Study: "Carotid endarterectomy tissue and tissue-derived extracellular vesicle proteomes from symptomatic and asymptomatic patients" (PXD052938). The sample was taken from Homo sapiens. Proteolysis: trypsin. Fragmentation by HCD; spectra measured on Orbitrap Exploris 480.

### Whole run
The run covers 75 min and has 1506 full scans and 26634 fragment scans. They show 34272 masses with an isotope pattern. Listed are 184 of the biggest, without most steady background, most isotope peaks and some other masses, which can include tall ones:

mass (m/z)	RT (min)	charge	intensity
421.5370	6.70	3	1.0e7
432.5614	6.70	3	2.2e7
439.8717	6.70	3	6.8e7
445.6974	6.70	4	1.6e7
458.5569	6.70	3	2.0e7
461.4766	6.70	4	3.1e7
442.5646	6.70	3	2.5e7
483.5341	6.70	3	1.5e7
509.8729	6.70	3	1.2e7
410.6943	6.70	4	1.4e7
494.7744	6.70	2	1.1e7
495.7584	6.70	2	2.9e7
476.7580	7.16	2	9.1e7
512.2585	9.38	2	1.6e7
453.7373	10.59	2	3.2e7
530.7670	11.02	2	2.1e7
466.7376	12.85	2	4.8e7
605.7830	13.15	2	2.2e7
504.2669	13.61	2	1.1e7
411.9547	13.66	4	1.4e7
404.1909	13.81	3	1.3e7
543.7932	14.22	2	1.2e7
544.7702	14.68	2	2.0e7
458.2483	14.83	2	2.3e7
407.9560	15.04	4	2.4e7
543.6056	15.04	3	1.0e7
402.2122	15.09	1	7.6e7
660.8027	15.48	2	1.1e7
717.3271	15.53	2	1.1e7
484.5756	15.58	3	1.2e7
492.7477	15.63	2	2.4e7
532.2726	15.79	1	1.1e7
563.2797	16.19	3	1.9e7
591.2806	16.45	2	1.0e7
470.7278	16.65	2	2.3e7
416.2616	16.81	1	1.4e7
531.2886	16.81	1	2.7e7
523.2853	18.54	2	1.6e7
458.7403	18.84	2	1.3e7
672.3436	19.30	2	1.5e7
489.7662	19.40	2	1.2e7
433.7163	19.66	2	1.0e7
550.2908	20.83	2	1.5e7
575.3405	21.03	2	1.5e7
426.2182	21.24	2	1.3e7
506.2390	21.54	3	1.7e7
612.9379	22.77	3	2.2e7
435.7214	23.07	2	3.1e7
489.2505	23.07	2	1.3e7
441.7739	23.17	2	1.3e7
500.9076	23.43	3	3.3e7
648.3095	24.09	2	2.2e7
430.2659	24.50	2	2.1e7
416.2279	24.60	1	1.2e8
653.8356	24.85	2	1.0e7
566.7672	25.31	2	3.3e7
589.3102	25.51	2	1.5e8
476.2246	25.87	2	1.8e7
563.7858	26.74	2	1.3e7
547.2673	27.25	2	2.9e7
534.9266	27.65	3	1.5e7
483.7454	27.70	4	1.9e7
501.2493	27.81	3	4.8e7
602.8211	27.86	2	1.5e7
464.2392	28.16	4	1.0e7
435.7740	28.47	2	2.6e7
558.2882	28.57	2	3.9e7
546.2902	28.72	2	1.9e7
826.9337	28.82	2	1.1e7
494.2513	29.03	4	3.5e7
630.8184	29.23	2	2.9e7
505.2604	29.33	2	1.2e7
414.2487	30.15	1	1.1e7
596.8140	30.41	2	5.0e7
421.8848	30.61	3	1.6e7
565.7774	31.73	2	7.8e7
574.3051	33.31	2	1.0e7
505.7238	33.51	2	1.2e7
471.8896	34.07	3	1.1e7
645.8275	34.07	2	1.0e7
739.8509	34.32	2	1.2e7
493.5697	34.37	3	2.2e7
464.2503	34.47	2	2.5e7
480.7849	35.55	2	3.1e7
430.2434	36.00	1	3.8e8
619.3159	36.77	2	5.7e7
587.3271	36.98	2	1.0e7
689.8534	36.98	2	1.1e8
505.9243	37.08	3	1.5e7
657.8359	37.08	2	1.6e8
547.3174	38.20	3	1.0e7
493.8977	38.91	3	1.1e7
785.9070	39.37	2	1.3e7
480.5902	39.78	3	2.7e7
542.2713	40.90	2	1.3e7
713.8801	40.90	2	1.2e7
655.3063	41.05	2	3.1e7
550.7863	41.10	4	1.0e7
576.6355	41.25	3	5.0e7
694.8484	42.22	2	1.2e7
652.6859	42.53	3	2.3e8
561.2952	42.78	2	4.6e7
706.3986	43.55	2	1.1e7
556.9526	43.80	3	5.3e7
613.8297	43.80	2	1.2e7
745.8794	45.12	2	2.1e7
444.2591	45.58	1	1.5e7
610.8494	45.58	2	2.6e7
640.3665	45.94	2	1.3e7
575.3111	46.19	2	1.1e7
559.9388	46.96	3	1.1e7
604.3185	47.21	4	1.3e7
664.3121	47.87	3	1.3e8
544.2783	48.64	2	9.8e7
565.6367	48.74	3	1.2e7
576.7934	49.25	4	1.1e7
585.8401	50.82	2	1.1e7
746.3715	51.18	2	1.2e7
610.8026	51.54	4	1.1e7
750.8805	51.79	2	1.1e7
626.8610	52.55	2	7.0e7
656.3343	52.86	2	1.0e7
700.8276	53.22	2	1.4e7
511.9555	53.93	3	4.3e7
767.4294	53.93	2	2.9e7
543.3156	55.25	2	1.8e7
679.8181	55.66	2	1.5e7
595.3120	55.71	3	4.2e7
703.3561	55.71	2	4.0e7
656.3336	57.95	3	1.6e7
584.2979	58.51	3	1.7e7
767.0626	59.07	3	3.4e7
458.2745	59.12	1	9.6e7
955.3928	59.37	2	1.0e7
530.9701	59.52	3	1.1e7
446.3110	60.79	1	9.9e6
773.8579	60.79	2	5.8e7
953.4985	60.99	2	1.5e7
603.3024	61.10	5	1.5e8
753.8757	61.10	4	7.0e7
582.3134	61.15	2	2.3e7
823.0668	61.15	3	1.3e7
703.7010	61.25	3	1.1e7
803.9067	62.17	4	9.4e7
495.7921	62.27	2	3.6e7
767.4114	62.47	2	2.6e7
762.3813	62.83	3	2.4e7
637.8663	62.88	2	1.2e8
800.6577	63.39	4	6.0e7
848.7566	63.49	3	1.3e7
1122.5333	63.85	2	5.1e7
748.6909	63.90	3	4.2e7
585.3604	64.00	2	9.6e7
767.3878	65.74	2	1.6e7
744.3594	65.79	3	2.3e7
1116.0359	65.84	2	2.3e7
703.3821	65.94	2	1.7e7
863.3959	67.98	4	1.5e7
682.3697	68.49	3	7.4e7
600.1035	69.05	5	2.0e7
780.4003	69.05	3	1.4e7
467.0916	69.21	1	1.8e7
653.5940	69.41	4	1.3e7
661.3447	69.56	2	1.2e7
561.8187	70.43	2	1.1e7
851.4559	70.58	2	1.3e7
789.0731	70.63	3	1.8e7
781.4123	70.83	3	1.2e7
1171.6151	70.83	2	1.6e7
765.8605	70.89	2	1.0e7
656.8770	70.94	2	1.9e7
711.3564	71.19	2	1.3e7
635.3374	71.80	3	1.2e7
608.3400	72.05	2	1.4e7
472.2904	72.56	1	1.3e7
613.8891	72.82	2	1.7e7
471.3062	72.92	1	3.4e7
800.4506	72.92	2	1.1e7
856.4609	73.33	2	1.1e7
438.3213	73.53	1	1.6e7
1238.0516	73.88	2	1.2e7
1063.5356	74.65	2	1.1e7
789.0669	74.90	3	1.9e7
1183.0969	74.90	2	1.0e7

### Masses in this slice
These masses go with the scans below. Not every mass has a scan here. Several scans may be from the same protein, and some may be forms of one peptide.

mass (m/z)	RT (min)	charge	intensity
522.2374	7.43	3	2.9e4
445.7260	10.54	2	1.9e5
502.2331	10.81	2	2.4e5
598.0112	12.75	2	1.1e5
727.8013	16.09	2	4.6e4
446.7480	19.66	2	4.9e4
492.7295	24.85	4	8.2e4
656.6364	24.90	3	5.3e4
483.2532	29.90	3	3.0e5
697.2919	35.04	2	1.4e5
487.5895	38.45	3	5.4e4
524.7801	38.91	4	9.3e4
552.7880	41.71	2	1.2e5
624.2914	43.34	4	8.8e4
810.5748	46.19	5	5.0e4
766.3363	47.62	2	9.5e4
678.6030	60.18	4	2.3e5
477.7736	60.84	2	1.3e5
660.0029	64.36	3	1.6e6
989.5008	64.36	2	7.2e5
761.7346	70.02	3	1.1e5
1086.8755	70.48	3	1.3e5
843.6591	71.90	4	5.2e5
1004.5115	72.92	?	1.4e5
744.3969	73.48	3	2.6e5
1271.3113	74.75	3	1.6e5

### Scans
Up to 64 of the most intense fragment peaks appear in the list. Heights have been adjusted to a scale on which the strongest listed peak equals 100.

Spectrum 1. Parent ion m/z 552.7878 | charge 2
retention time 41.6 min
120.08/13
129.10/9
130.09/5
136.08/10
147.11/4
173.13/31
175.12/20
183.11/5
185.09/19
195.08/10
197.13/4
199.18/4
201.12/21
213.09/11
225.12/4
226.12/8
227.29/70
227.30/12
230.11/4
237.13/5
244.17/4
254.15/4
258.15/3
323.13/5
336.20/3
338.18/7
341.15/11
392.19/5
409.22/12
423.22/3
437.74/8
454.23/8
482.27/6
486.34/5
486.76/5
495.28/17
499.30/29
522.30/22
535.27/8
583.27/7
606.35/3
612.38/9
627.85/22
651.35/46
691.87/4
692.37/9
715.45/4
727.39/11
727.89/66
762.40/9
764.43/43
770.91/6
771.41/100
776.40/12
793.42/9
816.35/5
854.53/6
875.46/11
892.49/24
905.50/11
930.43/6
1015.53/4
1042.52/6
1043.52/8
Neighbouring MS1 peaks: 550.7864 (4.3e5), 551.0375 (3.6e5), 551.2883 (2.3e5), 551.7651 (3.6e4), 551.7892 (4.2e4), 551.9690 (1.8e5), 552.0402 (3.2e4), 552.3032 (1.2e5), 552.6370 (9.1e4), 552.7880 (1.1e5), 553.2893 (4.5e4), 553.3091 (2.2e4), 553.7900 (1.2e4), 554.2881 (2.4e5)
Peak labels: {"y5": 651.35, "y6": 764.43, "y7": 892.49, "y4": 522.30, "y1": 175.12, "a2": 185.09, "y8^2": 495.28, "y3": 409.22, "y7-NH3": 875.46, "b3": 341.15, "b2": 213.09, "immonium Y": 136.08, "b2-H2O": 195.08, "y7-H2O^2": 437.74, "b4": 454.23, "y2": 338.18, "b5": 583.27, "b3-H2O": 323.13, "y8-NH3^2": 486.76, "y3-NH3": 392.19}
First choice: DPQLEIAYR
Assignment confidence: 99%
Protein: SPARC-related modular calcium-binding protein 2 (SMOC2, Q9H3U7)

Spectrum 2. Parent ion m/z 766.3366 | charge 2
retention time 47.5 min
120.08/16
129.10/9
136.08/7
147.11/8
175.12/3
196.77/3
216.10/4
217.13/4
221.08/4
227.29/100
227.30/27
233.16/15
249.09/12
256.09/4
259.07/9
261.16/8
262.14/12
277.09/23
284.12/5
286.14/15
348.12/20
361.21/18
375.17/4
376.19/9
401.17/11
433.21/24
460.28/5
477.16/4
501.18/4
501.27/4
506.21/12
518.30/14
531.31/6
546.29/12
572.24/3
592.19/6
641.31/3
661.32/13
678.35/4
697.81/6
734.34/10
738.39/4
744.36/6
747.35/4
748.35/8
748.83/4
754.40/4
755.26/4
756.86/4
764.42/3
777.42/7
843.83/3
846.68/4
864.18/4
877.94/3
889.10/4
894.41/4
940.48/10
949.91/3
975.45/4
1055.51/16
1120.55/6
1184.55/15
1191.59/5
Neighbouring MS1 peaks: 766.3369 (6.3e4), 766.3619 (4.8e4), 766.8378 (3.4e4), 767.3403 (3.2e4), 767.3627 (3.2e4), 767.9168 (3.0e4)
Peak labels: {"b2": 277.09, "b3": 348.12, "y3": 361.21, "y9": 1055.51, "y10": 1184.55, "y6-NH3": 661.32, "y2": 262.14, "a2": 249.09, "precursor-CH4SO^2": 734.34, "y8": 940.48, "b2-H2O": 259.07, "y1-H2O": 129.10, "y1": 147.11, "immonium Y": 136.08, "y7": 777.42, "y5": 531.31, "b5": 592.19, "y10-CH4SO": 1120.55, "y4": 460.28, "y11-CH4SO": 1191.59, "b3-CH4SO": 284.12, "b4": 477.16, "b6": 755.26, "y6": 678.35}
First choice: M[+15.9949]EAEDYVM[+15.9949]AVVDK
Assignment confidence: 99%
Protein: Microtubule-associated protein 1B (MAP1B, P46821)

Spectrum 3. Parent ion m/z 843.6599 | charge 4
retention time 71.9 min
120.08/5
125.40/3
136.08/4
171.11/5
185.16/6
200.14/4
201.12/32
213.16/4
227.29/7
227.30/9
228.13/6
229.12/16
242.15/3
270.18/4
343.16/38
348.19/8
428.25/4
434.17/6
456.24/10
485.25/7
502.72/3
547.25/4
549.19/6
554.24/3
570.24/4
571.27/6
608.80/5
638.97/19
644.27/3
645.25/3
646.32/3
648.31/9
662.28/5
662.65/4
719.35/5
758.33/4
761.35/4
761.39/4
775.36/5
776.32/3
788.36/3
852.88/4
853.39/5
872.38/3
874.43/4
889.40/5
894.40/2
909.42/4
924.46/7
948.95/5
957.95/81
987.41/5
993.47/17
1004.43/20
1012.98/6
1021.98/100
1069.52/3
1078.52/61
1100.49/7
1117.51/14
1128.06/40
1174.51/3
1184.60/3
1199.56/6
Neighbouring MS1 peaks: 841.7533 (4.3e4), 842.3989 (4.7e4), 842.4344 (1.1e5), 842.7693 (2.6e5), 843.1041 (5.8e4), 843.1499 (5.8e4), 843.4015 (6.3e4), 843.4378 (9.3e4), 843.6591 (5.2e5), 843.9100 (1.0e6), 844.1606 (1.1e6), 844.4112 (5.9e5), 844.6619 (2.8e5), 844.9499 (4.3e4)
Peak labels: {"y20^2": 1021.98, "y18^2": 957.95, "y21^2": 1078.52, "y22^2": 1128.06, "b3": 343.16, "a2": 201.12, "b9": 1004.43, "y18^3": 638.97, "y19^2": 993.47, "b2": 229.12, "b10": 1117.51, "b4": 456.24, "y6": 648.31, "y4": 348.19, "y5": 485.25, "b10-NH3": 1100.49, "y8": 924.46, "b5": 571.27, "b11-NH3": 1199.56, "internal-IV-CO": 185.16, "y20-H2O^2": 1012.98, "internal-DGFN": 434.17, "internal-LN": 228.13, "y18-H2O^2": 948.95, "b9-NH3": 987.41, "immonium F": 120.08, "y21^3": 719.35, "y16^2 isotope": 853.39, "b7": 775.36, "internal-IG": 171.11, "b8": 889.40, "a4": 428.25, "y16^2": 852.88, "b7-NH3": 758.33, "y7": 761.39, "internal-LN-CO": 200.14, "y17^2": 909.42, "internal-VIG": 270.18, "y19^3": 662.65, "immonium Y": 136.08, "internal-PLEDD": 570.24, "internal-IV": 213.16, "y21-H2O^2": 1069.52, "y23^2": 1184.60, "internal-IGA": 242.15, "y15^2": 788.36, "b8-NH3": 872.38, "b5-NH3": 554.24}
First choice: DLNLDGFNDIVIGAPLEDDHGGAVYIYHGSGK
Assignment confidence: 99%
Protein: Integrin alpha-1 (ITGA1, P56199)

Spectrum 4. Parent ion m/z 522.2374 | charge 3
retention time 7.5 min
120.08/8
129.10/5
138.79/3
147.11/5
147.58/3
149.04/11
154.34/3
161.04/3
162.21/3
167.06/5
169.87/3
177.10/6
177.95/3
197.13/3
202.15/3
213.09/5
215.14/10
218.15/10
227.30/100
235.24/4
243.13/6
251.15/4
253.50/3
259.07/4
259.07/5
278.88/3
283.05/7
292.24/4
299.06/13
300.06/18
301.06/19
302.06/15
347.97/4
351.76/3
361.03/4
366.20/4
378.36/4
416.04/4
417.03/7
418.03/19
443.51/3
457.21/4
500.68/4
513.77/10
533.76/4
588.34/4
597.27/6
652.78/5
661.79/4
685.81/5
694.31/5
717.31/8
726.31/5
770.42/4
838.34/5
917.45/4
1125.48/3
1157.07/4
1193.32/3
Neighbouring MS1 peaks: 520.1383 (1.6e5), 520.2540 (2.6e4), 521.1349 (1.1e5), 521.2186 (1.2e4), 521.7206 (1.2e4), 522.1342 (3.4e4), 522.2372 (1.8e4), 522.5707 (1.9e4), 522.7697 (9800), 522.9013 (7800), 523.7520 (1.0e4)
Peak labels: {"a2": 215.14, "y2": 218.15, "y12-H2O^2": 717.31, "b2": 243.13, "y10^2": 597.27, "y1-H2O": 129.10, "y12^2": 726.31, "y11-H2O^2": 652.78, "y1": 147.11, "y12-CH4SO^2": 694.31, "y11^2": 661.79, "y8": 917.45, "y7": 770.42}
First choice: IEEM[+15.9949]EM[+15.9949]TNSHLAK
Assignment confidence: 99%
Protein: Leucine-rich repeat flightless-interacting protein 2 (LRRFIP2, Q9Y608)

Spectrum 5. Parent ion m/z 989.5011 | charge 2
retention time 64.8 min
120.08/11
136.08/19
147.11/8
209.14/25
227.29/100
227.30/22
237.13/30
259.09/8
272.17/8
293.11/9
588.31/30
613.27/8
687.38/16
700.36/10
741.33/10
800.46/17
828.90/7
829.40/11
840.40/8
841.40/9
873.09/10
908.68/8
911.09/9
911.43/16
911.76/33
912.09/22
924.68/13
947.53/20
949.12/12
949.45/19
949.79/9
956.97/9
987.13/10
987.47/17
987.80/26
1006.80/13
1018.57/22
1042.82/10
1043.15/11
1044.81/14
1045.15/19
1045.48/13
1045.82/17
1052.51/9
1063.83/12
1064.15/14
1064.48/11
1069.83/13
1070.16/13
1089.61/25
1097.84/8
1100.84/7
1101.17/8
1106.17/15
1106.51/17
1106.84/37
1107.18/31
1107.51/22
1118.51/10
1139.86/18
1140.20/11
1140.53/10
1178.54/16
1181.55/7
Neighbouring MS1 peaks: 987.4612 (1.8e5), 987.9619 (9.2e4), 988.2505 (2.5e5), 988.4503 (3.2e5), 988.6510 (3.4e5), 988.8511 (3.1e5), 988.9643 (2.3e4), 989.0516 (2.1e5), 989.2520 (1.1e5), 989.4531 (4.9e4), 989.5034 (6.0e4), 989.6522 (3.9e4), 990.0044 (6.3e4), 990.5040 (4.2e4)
Peak labels: {"y6": 588.31, "y11": 1089.61, "y10": 1018.57, "y9": 947.53, "y8": 800.46, "b10": 1178.54, "y7": 687.38, "immonium F": 120.08, "y2": 272.17}
First choice: LLEM[+15.9949]EEQAAFLVGSATPR
Assignment confidence: 90%
Protein: Amine oxidase [copper-containing] 3 (AOC3, Q16853)

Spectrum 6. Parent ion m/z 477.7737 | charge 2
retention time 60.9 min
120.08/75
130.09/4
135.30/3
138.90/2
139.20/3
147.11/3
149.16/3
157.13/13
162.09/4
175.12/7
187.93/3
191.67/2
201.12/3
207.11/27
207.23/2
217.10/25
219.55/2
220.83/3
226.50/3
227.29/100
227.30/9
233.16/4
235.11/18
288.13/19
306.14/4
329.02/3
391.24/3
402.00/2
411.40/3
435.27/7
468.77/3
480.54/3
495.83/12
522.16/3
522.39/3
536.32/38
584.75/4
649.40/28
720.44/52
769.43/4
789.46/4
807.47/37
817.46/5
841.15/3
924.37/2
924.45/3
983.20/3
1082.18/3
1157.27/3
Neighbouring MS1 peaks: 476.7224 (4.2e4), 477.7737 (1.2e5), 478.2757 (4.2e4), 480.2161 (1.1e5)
Peak labels: {"immonium F": 120.08, "y6": 720.44, "y4": 536.32, "y7": 807.47, "y5": 649.40, "a2": 207.11, "b2-H2O": 217.10, "b3-H2O": 288.13, "b2": 235.11, "y1": 175.12, "y3": 435.27, "y7-H2O": 789.46, "b3": 306.14, "precursor-H2O^2": 468.77}
First choice: FSALTFLR
Assignment confidence: 99%
Protein: SPARC-related modular calcium-binding protein 2 (SMOC2, Q9H3U7)

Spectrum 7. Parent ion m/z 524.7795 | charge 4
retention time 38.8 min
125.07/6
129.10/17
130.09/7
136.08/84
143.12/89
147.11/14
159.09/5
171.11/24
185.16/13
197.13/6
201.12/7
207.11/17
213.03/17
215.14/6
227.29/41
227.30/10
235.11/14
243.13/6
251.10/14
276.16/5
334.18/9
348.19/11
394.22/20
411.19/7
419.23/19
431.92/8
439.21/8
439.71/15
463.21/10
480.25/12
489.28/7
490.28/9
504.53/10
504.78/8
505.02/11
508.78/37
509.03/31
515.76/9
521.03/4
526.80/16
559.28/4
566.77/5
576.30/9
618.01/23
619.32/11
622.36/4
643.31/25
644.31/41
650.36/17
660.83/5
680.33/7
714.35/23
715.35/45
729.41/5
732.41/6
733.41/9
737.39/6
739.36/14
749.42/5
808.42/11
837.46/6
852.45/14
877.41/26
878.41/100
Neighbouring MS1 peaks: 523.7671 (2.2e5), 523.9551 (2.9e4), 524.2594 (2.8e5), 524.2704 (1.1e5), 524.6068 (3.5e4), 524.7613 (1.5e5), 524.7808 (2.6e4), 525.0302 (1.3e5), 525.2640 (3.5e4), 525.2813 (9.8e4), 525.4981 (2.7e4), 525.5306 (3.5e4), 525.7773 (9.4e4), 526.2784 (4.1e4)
Peak labels: {"immonium Y": 136.08, "precursor-CH4SO^4": 508.78, "precursor-CH4SO^4 isotope": 509.03, "y16^3": 618.01, "y17^3": 650.36, "y1-H2O": 129.10, "y1": 147.11, "y6": 739.36, "y7": 852.45, "y3": 348.19, "y4": 463.21, "y5": 576.30, "y1-NH3": 130.09, "y9^2": 559.28}
First choice: M[+15.9949]PPRVPTAIHQLYLDSNK
Assignment confidence: 99%
Protein: Prolargin (PRELP, P51888)

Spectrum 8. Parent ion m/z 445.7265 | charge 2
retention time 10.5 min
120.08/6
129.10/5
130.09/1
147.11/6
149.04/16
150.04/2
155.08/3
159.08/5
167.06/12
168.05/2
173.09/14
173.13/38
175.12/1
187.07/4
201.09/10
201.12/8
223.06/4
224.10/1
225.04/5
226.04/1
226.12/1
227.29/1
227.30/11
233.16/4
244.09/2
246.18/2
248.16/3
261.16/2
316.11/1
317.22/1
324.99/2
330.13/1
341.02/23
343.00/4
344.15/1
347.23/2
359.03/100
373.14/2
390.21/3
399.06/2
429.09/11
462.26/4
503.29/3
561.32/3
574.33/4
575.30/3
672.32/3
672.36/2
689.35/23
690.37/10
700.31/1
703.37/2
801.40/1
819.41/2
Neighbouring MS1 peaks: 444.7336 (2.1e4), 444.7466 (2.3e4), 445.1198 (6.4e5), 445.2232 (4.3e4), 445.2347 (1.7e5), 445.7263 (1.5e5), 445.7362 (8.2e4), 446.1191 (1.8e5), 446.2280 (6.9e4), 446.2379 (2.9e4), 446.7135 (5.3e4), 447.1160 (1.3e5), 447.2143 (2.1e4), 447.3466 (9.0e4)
Peak labels: {"a2": 173.09, "y6": 690.37, "b2": 201.09, "y1": 147.11, "y1-H2O": 129.10, "y4": 462.26, "y5": 561.32, "y2": 248.16, "y7": 819.41, "y3": 347.23, "y6-H2O": 672.36, "y1-NH3": 130.09, "y7-H2O": 801.40, "b3": 330.13}
First choice: AEEVDVTK
Assignment confidence: 99%
Protein: Microtubule-associated protein 1B (MAP1B, P46821)

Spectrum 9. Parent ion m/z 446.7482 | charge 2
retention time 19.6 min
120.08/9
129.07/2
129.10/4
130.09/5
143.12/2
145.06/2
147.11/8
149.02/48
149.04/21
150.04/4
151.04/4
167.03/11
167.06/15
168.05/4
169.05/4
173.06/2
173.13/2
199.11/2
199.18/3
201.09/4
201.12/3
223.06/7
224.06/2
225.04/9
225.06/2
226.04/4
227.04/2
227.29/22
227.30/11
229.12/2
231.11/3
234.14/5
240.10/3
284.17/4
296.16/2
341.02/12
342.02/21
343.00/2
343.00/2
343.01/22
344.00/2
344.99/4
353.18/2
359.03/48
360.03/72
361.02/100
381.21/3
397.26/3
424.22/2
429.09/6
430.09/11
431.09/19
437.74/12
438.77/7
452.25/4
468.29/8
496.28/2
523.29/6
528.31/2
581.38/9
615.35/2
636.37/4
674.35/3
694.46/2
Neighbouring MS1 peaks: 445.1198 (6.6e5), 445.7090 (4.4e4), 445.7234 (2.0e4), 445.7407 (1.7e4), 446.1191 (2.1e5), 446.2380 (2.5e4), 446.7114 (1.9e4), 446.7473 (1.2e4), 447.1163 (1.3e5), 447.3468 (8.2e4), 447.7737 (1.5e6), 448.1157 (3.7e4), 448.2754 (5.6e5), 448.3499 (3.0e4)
Peak labels: {"precursor-H2O^2": 437.74, "immonium F": 120.08, "y1": 147.11, "y5": 523.29, "y2": 234.14, "y1-NH3": 130.09, "y4": 452.25, "y6": 636.37, "y1-H2O": 129.10, "b2-NH3": 240.10, "y3": 381.21, "b3-NH3": 353.18, "b4-NH3": 424.22}
First choice: QQLAAFSK
Assignment confidence: 90%
Protein: Talin-2 (TLN2, Q9Y4G6)

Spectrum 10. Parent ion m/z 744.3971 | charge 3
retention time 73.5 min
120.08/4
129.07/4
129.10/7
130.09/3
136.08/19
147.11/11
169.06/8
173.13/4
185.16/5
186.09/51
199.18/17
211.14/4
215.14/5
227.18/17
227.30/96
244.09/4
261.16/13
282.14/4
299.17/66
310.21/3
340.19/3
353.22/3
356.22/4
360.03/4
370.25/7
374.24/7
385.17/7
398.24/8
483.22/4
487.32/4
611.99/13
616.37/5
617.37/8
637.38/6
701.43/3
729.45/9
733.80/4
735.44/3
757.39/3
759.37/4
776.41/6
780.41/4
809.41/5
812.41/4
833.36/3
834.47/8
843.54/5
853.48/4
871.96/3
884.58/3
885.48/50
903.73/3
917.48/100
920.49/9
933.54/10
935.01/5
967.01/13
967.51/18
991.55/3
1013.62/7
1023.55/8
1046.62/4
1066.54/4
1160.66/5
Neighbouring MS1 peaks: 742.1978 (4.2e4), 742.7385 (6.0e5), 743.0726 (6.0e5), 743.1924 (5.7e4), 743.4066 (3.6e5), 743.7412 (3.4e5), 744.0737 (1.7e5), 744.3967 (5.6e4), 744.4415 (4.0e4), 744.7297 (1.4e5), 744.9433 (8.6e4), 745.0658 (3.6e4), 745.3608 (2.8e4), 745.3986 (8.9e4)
Peak labels: {"y16^2": 917.48, "b3": 299.17, "b2": 186.09, "y16-CH4SO^2": 885.48, "y17^2 isotope": 967.51, "y17^2": 967.01, "y1": 147.11, "b2-NH3": 169.06, "b4": 398.24, "y18^2": 1023.55, "y1-H2O": 129.10, "a4": 370.25, "y17-CH4SO^2": 935.01, "y14-CH4SO^2": 780.41, "y14^2": 812.41, "y9": 1066.54, "b3-NH3": 282.14, "internal-PLE": 340.19, "y1-NH3": 130.09, "y18-CH4SO^2": 991.55, "internal-LVP": 310.21}
First choice: GQLVPLETVLDM[+15.9949]LRDAM[+15.9949]VAK
Assignment confidence: 90%
Protein: Adenylate kinase isoenzyme 1 (AK1, P00568)

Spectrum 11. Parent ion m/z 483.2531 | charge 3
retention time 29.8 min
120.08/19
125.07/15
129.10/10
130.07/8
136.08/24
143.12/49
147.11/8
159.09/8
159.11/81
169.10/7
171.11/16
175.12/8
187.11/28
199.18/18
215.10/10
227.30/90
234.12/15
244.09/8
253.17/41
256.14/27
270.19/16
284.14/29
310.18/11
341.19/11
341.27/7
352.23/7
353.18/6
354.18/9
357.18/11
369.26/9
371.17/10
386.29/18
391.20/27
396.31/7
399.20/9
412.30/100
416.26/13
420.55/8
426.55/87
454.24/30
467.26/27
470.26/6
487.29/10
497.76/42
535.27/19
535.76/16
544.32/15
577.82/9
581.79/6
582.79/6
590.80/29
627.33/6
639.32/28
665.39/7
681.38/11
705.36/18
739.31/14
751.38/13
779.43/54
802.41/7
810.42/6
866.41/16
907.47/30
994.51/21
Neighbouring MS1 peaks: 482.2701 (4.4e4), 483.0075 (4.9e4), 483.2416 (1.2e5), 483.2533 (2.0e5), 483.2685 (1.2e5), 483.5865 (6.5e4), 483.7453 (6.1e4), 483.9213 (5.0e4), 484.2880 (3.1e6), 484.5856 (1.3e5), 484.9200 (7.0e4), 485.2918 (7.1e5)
Peak labels: {"y10^3": 426.55, "a2": 143.12, "y8^2": 497.76, "y7": 907.47, "b4": 454.24, "y9^2": 590.80, "y10^2": 639.32, "y8": 994.51, "b2": 171.11, "y4": 544.32, "y3": 416.26, "y5^2": 341.19, "y5": 681.38, "internal-PWS": 371.17, "immonium W": 159.09, "y1": 175.12, "y6": 810.42, "y9-H2O^2": 581.79}
First choice: AVPWSPEHQLQR
Assignment confidence: 99%
Protein: Amine oxidase [copper-containing] 3 (AOC3, Q16853)

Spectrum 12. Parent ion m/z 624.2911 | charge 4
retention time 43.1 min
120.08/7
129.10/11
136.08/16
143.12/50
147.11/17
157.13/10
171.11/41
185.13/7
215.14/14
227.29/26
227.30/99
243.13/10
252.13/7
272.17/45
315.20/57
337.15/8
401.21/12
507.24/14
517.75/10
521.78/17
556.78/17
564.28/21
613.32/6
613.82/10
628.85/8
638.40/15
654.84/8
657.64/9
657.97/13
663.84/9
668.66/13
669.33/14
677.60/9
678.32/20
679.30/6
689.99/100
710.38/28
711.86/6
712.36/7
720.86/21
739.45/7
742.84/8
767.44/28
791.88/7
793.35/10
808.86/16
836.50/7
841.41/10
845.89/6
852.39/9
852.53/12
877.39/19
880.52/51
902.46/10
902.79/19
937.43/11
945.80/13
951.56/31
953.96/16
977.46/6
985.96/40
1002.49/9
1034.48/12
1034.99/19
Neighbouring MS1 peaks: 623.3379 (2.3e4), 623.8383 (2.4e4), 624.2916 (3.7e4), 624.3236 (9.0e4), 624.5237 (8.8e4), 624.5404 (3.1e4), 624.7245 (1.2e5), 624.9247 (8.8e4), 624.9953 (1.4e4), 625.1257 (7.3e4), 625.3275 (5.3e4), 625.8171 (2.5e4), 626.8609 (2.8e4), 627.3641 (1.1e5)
Peak labels: {"y2": 272.17, "b12^2": 720.86, "y4": 564.28, "y5": 678.32, "b9^2": 556.78, "immonium Y": 136.08, "b8^2": 507.24, "y3": 401.21, "y6": 793.35, "b11^2": 663.84, "b11-H2O^2": 654.84, "immonium F": 120.08, "b12-NH3^2": 712.36, "b12-H2O^2": 711.86, "b10^2": 613.32}
First choice: DQTIRFDHVITNM[+15.9949]NN[+0.9840]NYEPR
Assignment confidence: 25%
Other contenders: DQTIRFDHVITNM[+15.9949]NNN[+0.9840]YEPR (confidence 15%)
Protein: Complement C1q subcomponent subunit B (C1QB, P02746), if the peptide is right

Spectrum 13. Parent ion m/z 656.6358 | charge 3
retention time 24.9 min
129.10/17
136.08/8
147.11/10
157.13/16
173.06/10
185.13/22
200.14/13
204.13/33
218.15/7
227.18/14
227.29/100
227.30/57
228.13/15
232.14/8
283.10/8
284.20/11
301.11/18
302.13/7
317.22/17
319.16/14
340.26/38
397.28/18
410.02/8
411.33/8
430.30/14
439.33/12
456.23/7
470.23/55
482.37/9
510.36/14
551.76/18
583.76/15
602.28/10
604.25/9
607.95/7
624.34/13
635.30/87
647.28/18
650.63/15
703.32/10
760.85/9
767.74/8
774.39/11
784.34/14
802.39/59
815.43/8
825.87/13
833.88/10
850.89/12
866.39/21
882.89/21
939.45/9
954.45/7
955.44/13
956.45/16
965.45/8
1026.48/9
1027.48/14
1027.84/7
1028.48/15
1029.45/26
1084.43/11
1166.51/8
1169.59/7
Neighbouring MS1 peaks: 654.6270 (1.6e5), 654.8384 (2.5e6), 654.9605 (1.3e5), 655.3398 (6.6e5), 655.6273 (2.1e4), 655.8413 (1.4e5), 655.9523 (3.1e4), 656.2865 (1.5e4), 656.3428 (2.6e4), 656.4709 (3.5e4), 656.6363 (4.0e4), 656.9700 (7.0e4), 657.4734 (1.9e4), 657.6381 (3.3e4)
Peak labels: {"precursor-CH4SO^3": 635.30, "b7": 802.39, "b8^2": 470.23, "y2": 204.13, "y9": 1029.45, "b15^2": 882.89, "y8": 866.39, "b9^2": 551.76, "y1-H2O": 129.10, "precursor-H2O^3": 650.63, "y10^2": 583.76, "y3": 319.16, "a7": 774.39, "y1": 147.11, "b6": 703.32, "b10^2": 602.28, "b13^2": 760.85, "b5": 604.25, "b8": 939.45, "immonium Y": 136.08, "y10": 1166.51, "y9-CH4SO": 965.45, "y3-NH3": 302.13}
First choice: RGQ[+0.9840]TC[+57.0215]VVHYTGM[+15.9949]LEDGK
Assignment confidence: 95%
Protein: Peptidyl-prolyl cis-trans isomerase FKBP1A (FKBP1A, P62942)

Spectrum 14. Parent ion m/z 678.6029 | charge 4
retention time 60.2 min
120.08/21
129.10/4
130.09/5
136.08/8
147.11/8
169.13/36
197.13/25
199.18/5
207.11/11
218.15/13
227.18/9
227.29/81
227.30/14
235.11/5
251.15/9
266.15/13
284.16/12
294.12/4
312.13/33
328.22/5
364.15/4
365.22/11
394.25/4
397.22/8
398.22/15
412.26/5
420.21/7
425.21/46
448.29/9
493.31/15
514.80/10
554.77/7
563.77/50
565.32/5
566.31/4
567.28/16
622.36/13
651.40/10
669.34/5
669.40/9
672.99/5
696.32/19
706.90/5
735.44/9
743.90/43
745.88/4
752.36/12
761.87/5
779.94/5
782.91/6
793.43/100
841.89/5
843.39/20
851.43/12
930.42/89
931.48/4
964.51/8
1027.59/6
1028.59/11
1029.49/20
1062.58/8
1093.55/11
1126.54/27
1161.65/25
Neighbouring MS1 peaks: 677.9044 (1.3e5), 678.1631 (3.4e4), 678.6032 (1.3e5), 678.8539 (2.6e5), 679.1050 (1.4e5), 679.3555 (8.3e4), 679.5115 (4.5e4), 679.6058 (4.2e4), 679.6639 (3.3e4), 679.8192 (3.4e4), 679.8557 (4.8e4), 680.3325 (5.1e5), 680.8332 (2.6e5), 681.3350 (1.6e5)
Peak labels: {"b15^2": 793.43, "y8": 930.42, "y10^2": 563.77, "b4": 425.21, "b14^2": 743.90, "internal-VP-CO": 169.13, "b3": 312.13, "y10": 1126.54, "internal-VP": 197.13, "immonium F": 120.08, "y7": 843.39, "y9": 1029.49, "y6": 696.32, "y5": 567.28, "y2": 218.15, "internal-PPA": 266.15, "b8": 851.43, "internal-PVS": 284.16, "b7": 752.36, "b10": 1093.55, "internal-PPAV": 365.22, "internal-SF-CO": 207.11, "internal-HL": 251.15, "a4": 397.22, "b9": 964.51, "y1": 147.11, "y10-H2O^2": 554.77, "y4": 420.21, "internal-PTEVIE": 669.34, "internal-SF": 235.11, "y1-NH3": 130.09, "y1-H2O": 129.10, "internal-SFE": 364.15, "internal-KPPA": 394.25, "b3-H2O": 294.12, "y14^2": 745.88}
First choice: SSHLPTEVIEKPPAVPVSFEFSDAK
Assignment confidence: 99%
Protein: Microtubule-associated protein 1B (MAP1B, P46821)

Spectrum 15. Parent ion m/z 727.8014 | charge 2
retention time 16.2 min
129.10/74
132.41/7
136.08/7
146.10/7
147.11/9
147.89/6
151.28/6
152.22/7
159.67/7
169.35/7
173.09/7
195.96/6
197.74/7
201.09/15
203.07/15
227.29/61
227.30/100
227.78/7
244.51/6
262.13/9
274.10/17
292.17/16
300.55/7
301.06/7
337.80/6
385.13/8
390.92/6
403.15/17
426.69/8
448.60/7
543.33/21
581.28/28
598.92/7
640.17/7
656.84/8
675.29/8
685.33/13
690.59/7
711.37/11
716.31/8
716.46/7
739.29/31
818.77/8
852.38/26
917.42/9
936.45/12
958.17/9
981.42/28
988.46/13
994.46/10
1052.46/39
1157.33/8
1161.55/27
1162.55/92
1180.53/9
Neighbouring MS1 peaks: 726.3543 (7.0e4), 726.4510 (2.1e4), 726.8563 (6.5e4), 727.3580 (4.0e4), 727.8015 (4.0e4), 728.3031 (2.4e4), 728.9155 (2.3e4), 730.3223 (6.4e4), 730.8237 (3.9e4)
Peak labels: {"y1-H2O": 129.10, "y9": 1052.46, "y6": 739.29, "y8": 981.42, "y7": 852.38, "b3": 274.10, "b4": 403.15, "b2": 203.07, "y9-CH4SO": 988.46, "y1": 147.11, "y8-CH4SO": 917.42, "b7": 716.31, "y6-CH4SO": 675.29, "b4-H2O": 385.13, "y7^2": 426.69}
First choice: SDAEAEIDM[+15.9949]ENSK
Assignment confidence: 99%
Protein: Talin-2 (TLN2, Q9Y4G6)

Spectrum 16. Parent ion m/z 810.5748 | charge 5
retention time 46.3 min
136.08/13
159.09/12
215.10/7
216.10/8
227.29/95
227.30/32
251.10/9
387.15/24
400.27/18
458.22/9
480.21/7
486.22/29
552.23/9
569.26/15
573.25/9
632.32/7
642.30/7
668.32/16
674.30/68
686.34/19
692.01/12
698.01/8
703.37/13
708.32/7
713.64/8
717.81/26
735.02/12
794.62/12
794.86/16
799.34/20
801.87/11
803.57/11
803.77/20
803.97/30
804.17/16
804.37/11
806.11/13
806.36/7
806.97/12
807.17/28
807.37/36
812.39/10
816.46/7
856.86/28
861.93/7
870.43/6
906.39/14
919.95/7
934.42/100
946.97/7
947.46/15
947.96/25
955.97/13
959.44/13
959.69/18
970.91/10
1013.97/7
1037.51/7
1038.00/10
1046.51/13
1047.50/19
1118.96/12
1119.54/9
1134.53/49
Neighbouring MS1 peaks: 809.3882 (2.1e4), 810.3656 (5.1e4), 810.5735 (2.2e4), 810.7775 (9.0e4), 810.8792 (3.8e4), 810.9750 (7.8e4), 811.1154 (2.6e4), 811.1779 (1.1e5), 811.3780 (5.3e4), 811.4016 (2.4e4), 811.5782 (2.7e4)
Peak labels: {"y12^2": 674.30, "precursor-NH3^5 isotope": 807.37, "y15^2": 856.86, "precursor-NH3^5": 807.17, "y13^2": 717.81, "b19-NH3^2 isotope": 947.96, "internal-SPSD": 387.15, "y14^2": 799.34, "b19-NH3^2": 947.46, "y16^2": 906.39, "b19^2": 955.97, "immonium Y": 136.08, "b21-NH3^2": 1046.51, "precursor-H2O^5": 806.97, "y17^2": 970.91, "y10-H2O^2": 573.25, "b22^2": 1119.54, "internal-ITEN": 458.22, "y19^3": 713.64, "b2": 216.10, "y12-CH4SO^2": 642.30, "b17-NH3^2": 861.93, "b19-H2O^2": 946.97}
First choice: QSPDHPTVGAGVLHITENGPTEVDYSPSDM[+15.9949]QDSSLSHK
Assignment confidence: 90%
Protein: Microtubule-associated protein 1B (MAP1B, P46821)

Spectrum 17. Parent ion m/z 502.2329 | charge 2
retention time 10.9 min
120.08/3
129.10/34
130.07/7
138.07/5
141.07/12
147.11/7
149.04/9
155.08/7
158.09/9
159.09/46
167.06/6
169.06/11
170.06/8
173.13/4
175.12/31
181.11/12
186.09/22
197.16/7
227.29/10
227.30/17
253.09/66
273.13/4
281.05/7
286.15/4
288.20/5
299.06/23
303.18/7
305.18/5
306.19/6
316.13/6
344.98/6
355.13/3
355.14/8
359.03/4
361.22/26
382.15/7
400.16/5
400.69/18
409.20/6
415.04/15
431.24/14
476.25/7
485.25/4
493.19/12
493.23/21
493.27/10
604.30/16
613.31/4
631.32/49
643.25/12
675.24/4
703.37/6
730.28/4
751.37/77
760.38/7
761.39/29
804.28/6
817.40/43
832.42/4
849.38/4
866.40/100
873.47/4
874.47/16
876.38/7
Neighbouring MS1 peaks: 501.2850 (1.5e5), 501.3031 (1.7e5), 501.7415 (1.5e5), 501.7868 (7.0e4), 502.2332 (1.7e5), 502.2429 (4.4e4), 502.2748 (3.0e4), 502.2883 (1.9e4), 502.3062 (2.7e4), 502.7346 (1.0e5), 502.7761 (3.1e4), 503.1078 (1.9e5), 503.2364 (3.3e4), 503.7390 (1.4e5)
Peak labels: {"y7": 866.40, "y6": 751.37, "b2": 253.09, "y1": 175.12, "y3": 361.22, "precursor-H2O^2": 493.23, "y5": 604.30, "b5": 643.25, "y1-NH3": 158.09, "b3-H2O": 382.15, "y4": 476.25, "b3": 400.16, "y7-NH3": 849.38, "b6": 730.28, "immonium F": 120.08}
First choice: HDFQDSVR
Assignment confidence: 99%
Protein: Integrin alpha-1 (ITGA1, P56199)

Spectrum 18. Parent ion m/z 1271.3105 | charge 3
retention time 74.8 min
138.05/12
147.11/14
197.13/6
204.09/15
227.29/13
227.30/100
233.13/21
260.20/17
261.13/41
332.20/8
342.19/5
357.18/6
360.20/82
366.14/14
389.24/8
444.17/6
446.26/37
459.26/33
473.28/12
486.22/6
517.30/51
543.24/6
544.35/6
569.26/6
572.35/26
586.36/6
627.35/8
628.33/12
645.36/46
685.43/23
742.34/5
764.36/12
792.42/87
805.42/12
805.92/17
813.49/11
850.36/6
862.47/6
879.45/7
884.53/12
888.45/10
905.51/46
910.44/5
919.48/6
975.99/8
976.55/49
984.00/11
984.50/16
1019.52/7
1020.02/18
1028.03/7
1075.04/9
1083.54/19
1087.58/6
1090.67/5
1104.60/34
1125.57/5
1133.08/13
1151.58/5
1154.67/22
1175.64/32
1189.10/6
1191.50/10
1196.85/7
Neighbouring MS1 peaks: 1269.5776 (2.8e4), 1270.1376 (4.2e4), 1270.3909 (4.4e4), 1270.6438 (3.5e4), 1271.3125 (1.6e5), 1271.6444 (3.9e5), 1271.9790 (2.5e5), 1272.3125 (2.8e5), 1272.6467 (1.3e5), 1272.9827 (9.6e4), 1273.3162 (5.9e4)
Peak labels: {"y7": 792.42, "b3": 360.20, "y5": 517.30, "y9": 976.55, "y8": 905.51, "y6": 645.36, "b2": 261.13, "y4": 446.26, "y10": 1104.60, "b4": 459.26, "y11": 1175.64, "b5": 572.35, "b6": 685.43, "b10": 1154.67, "a2": 233.13, "b20^2": 1083.54, "y2": 260.20, "b15^2 isotope": 805.92, "b18^2 isotope": 984.50, "y1": 147.11, "b21^2": 1133.08, "b8": 884.53, "b15^2": 805.42, "y6-NH3": 628.33, "b7": 813.49, "b18^2": 984.00, "b20-NH3^2": 1075.04, "y3": 389.24, "y6-H2O": 627.35, "a3": 332.20, "b19^2": 1019.52, "y16-NH3^2": 879.45, "internal-QVE": 357.18, "a5": 544.35, "internal-PDAGID": 569.26, "y10-NH3": 1087.58, "internal-DEAQ": 444.17, "b17^2": 919.48, "b2-CH4SO": 197.13, "b22-NH3^2": 1189.10, "b10-CH4SO": 1090.67, "y32^3": 1151.58, "b3-H2O": 342.19}
First choice: M[+15.9949]LVVLLQANRDPDAGIDEAQVEQDAQALFQAGELK
Assignment confidence: 99%
Protein: Annexin A5 (ANXA5, P08758)

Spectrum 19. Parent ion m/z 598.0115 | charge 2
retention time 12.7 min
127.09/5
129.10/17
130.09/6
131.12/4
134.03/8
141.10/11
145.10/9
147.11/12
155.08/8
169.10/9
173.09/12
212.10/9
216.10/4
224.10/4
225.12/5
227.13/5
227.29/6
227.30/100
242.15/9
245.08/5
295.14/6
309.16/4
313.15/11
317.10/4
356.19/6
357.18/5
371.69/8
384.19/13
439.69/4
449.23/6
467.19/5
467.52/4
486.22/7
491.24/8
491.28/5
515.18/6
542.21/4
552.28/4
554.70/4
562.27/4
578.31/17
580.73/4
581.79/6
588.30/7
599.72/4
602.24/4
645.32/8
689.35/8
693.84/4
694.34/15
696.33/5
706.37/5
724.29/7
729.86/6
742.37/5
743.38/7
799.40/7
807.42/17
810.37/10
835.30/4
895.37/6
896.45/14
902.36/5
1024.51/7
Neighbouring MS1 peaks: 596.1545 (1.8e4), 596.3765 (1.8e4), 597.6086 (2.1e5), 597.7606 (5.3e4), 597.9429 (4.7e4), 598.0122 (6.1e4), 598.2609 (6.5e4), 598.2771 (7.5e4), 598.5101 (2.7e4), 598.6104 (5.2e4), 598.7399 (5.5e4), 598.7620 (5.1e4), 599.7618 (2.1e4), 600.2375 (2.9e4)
Peak labels: none made
First choice: not identified

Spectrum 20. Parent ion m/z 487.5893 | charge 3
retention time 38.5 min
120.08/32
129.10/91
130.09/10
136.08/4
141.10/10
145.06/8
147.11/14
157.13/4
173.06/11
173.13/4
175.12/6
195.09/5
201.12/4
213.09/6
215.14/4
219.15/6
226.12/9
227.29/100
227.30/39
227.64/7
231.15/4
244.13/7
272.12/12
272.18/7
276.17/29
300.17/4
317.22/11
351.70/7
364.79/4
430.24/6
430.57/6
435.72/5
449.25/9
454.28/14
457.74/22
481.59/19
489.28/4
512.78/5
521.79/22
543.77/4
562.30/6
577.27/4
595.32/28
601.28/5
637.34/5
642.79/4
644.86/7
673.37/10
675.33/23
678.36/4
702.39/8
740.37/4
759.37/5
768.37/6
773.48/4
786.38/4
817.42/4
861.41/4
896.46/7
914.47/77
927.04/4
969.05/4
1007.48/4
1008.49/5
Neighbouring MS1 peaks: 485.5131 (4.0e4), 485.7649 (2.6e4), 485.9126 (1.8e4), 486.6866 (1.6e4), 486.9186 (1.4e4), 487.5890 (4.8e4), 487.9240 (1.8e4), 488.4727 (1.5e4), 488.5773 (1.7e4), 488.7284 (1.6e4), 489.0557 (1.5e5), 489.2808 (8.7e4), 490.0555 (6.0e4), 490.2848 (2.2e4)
Peak labels: {"y1-H2O": 129.10, "y8": 914.47, "immonium F": 120.08, "internal-FK": 276.17, "y10^2": 595.32, "y9^2": 521.79, "y8^2": 457.74, "precursor-H2O^3": 481.59, "y1": 147.11, "y4": 454.28, "b3": 272.12, "b2": 173.06, "y3": 317.22, "y1-NH3": 130.09, "y12^2": 673.37, "y12^3": 449.25, "y6": 702.39, "a2": 145.06, "a3": 244.13, "y8-H2O": 896.46, "y6^2": 351.70, "y4^2": 227.64, "y11^2": 644.86, "y11^3 isotope": 430.57, "y11^3": 430.24, "internal-PD": 213.09, "b11^2": 601.28, "y9-H2O^2": 512.78, "b7": 759.37, "internal-HG": 195.09, "b9 isotope": 1008.49, "y7": 817.42, "b9": 1007.48}
First choice: DGVFKPDTFHGLK
Assignment confidence: 99%
Protein: Prolargin (PRELP, P51888)

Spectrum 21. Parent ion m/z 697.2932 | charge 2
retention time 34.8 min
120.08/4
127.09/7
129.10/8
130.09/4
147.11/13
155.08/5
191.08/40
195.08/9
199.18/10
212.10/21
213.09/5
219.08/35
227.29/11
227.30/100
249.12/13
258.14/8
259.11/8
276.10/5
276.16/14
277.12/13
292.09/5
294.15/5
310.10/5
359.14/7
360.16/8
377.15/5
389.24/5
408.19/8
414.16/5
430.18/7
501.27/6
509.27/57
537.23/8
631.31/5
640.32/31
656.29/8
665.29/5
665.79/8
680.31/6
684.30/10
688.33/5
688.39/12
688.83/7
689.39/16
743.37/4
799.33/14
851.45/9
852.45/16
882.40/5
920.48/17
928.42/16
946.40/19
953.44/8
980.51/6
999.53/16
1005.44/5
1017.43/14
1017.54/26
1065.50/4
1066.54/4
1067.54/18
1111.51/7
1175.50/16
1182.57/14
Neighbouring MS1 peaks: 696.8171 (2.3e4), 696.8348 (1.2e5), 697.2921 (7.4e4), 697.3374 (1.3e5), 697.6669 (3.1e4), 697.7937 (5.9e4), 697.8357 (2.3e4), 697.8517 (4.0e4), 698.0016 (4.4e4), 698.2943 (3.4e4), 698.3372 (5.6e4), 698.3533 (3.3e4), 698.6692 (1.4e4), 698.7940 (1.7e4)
Peak labels: {"a2": 191.08, "b2": 219.08, "y7": 946.40, "y10": 1175.50, "y6": 799.33, "y8": 1017.43, "y1": 147.11, "y2-NH3": 277.12, "y5": 684.30, "y3": 408.19, "y1-H2O": 129.10, "y8-CH4SO": 953.44, "y4": 537.23, "y10-CH4SO": 1111.51, "b4-H2O": 359.14, "b5-H2O": 430.18, "b4": 377.15, "b3": 276.10, "y7-CH4SO": 882.40, "y2": 294.15, "b2-CH4SO": 155.08, "precursor-CH4SO^2": 665.29, "y1-NH3": 130.09, "immonium F": 120.08}
First choice: M[+15.9949]AGTAFDFENM[+15.9949]K
Assignment confidence: 99%
Protein: Rab GDP dissociation inhibitor alpha (GDI1, P31150)
Probably mixed in: NPDSQYGELIEK (2+, m/z 696.84): b2 212.10, y2 276.16, y3 389.24, b4 414.16, y6 688.39, y7 851.45, y9 1066.54

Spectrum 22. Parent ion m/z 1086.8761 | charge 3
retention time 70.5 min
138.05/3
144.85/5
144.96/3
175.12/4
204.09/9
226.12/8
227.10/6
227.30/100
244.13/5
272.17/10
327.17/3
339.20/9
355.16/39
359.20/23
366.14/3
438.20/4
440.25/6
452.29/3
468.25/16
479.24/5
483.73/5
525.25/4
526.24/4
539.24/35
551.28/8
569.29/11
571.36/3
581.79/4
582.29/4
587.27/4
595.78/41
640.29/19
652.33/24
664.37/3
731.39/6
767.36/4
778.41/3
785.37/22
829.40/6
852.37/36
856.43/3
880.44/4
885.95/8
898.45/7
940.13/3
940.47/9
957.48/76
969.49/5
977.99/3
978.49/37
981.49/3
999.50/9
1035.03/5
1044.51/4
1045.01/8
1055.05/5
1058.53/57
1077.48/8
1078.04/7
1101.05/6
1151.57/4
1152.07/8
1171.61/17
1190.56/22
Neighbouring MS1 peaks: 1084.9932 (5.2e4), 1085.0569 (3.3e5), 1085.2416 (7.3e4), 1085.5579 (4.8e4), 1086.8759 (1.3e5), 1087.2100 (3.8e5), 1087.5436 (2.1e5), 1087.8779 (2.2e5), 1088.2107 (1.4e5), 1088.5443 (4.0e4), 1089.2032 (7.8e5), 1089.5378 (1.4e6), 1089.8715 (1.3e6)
Peak labels: {"y8": 957.48, "y9": 1058.53, "b10^2": 595.78, "internal-PEQ": 355.16, "y17^2": 978.49, "b7": 852.37, "b9^2": 539.24, "b11^2": 652.33, "y3": 359.20, "b10": 1190.56, "b5": 640.29, "y10": 1171.61, "internal-IPEQ": 468.25, "internal-PEQIT": 569.29, "y2": 272.17, "internal-PQL": 339.20, "b15^2": 885.95, "b9": 1077.48, "b18^2 isotope": 1045.01, "b20^2 isotope": 1152.07, "internal-PQ": 226.12, "internal-PDPQL": 551.28, "y6": 731.39, "b14^2": 829.40, "internal-PE": 227.10, "b19^2": 1101.05, "y8^2": 479.24, "y17-H2O^2": 969.49, "y18^2": 1035.03, "b4": 526.24, "b10-NH3^2": 587.27, "b20^2": 1151.57, "internal-PDPQ": 438.20, "b18^2": 1044.51, "y1": 175.12, "b17-H2O^2": 977.99, "internal-PDPQLI": 664.37, "internal-PQLI": 452.29, "y15-H2O^2": 856.43, "y5": 571.36}
First choice: M[+15.9949]QHLNPDPQLIPEQITTDITPEC[+57.0215]LVSPR
Assignment confidence: 99%
Protein: Fermitin family homolog 2 (FERMT2, Q96AC1)

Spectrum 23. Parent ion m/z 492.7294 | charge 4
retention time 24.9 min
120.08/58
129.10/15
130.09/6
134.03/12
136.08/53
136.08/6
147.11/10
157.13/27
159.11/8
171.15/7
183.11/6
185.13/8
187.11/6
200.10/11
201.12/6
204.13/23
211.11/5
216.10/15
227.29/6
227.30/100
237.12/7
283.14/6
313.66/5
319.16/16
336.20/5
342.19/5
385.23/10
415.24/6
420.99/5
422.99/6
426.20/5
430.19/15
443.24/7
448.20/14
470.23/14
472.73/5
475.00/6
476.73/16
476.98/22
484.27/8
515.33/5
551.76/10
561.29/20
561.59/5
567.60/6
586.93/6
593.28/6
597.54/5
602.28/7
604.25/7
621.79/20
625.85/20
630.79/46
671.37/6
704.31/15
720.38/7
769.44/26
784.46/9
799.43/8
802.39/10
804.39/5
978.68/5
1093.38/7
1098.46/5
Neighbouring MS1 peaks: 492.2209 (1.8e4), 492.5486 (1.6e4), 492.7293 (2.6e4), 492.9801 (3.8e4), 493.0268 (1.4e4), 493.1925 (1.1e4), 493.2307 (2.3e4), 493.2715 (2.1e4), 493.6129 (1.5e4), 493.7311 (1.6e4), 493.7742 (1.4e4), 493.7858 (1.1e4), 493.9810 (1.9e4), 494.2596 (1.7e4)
The same neutral mass as scan 13, in a different charge state and at about the same time. The peaks in common include that scan's b5, b7, b8^2, b9^2, b10^2, y1, y2 and y3.
Peak labels: {"immonium Y": 136.08, "b11^2": 630.79, "y2": 204.13, "precursor-CH4SO^4 isotope": 476.98, "y5": 561.29, "b11-H2O^2": 621.79, "precursor-CH4SO^4": 476.73, "y3": 319.16, "b12^2": 704.31, "y4-H2O": 430.19, "y1-H2O": 129.10, "y4": 448.20, "b8^2": 470.23, "b7": 802.39, "b9^2": 551.76, "y1": 147.11, "b5": 604.25, "b10^2": 602.28, "y1-NH3": 130.09, "y2-NH3": 187.11, "b10-H2O^2": 593.28, "internal-VVH": 336.20}
First choice: RGQ[+0.9840]TC[+57.0215]VVHYTGM[+15.9949]LEDGK
Assignment confidence: 60%
Protein: Peptidyl-prolyl cis-trans isomerase FKBP1A (FKBP1A, P62942), if the peptide is right

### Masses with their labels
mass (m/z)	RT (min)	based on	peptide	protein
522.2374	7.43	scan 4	IEEM[+15.9949]EM[+15.9949]TNSHLAK	LRRFIP2
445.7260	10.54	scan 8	AEEVDVTK	MAP1B
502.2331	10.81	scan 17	HDFQDSVR	ITGA1
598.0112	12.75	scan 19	unassigned	-
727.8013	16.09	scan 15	SDAEAEIDM[+15.9949]ENSK	TLN2
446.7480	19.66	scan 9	QQLAAFSK	TLN2
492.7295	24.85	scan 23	RGQ[+0.9840]TC[+57.0215]VVHYTGM[+15.9949]LEDGK (uncertain)	FKBP1A, if the peptide is right
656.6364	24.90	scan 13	RGQ[+0.9840]TC[+57.0215]VVHYTGM[+15.9949]LEDGK	FKBP1A
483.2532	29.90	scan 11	AVPWSPEHQLQR	AOC3
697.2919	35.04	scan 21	M[+15.9949]AGTAFDFENM[+15.9949]K	GDI1
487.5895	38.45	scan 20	DGVFKPDTFHGLK	PRELP
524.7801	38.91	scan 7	M[+15.9949]PPRVPTAIHQLYLDSNK	PRELP
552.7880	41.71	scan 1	DPQLEIAYR	SMOC2
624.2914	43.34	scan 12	DQTIRFDHVITNM[+15.9949]NN[+0.9840]NYEPR (only a guess)	C1QB, if the peptide is right
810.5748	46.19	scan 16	QSPDHPTVGAGVLHITENGPTEVDYSPSDM[+15.9949]QDSSLSHK	MAP1B
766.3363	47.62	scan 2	M[+15.9949]EAEDYVM[+15.9949]AVVDK	MAP1B
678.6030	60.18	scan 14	SSHLPTEVIEKPPAVPVSFEFSDAK	MAP1B
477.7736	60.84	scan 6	FSALTFLR	SMOC2
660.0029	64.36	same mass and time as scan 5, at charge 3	LLEM[+15.9949]EEQAAFLVGSATPR	AOC3
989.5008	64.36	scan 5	LLEM[+15.9949]EEQAAFLVGSATPR	AOC3
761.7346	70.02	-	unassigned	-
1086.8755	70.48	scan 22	M[+15.9949]QHLNPDPQLIPEQITTDITPEC[+57.0215]LVSPR	FERMT2
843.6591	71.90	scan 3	DLNLDGFNDIVIGAPLEDDHGGAVYIYHGSGK	ITGA1
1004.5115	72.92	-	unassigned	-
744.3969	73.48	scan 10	GQLVPLETVLDM[+15.9949]LRDAM[+15.9949]VAK	AK1
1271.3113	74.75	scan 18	M[+15.9949]LVVLLQANRDPDAGIDEAQVEQDAQALFQAGELK	ANXA5

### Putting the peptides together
- Scans 1 and 6: 2 peptides of SPARC-related modular calcium-binding protein 2 (SMOC2, Q9H3U7). These scans cover residues 24-31 and 73-81 of its 446 residues.
- Scans 2, 8, 14 and 16: 4 peptides of Microtubule-associated protein 1B (MAP1B, P46821). These scans cover residues 845-852, 1039-1051, 1345-1369 and 1665-1702 of its 2468 residues.
- Scans 3 and 17: 2 peptides of Integrin alpha-1 (ITGA1, P56199). These scans cover residues 580-611 and 767-774 of its 1179 residues.
- Scans 5 and 11: 2 peptides of Amine oxidase [copper-containing] 3 (AOC3, Q16853). These scans cover residues 550-561 and 568-585 of its 763 residues.
- Scans 7 and 20: 2 peptides of Prolargin (PRELP, P51888). These scans cover residues 209-221 and 236-253 of its 382 residues.
- Scans 9 and 15: 2 peptides of Talin-2 (TLN2, Q9Y4G6). These scans cover residues 845-857 and 2268-2275 of its 2542 residues.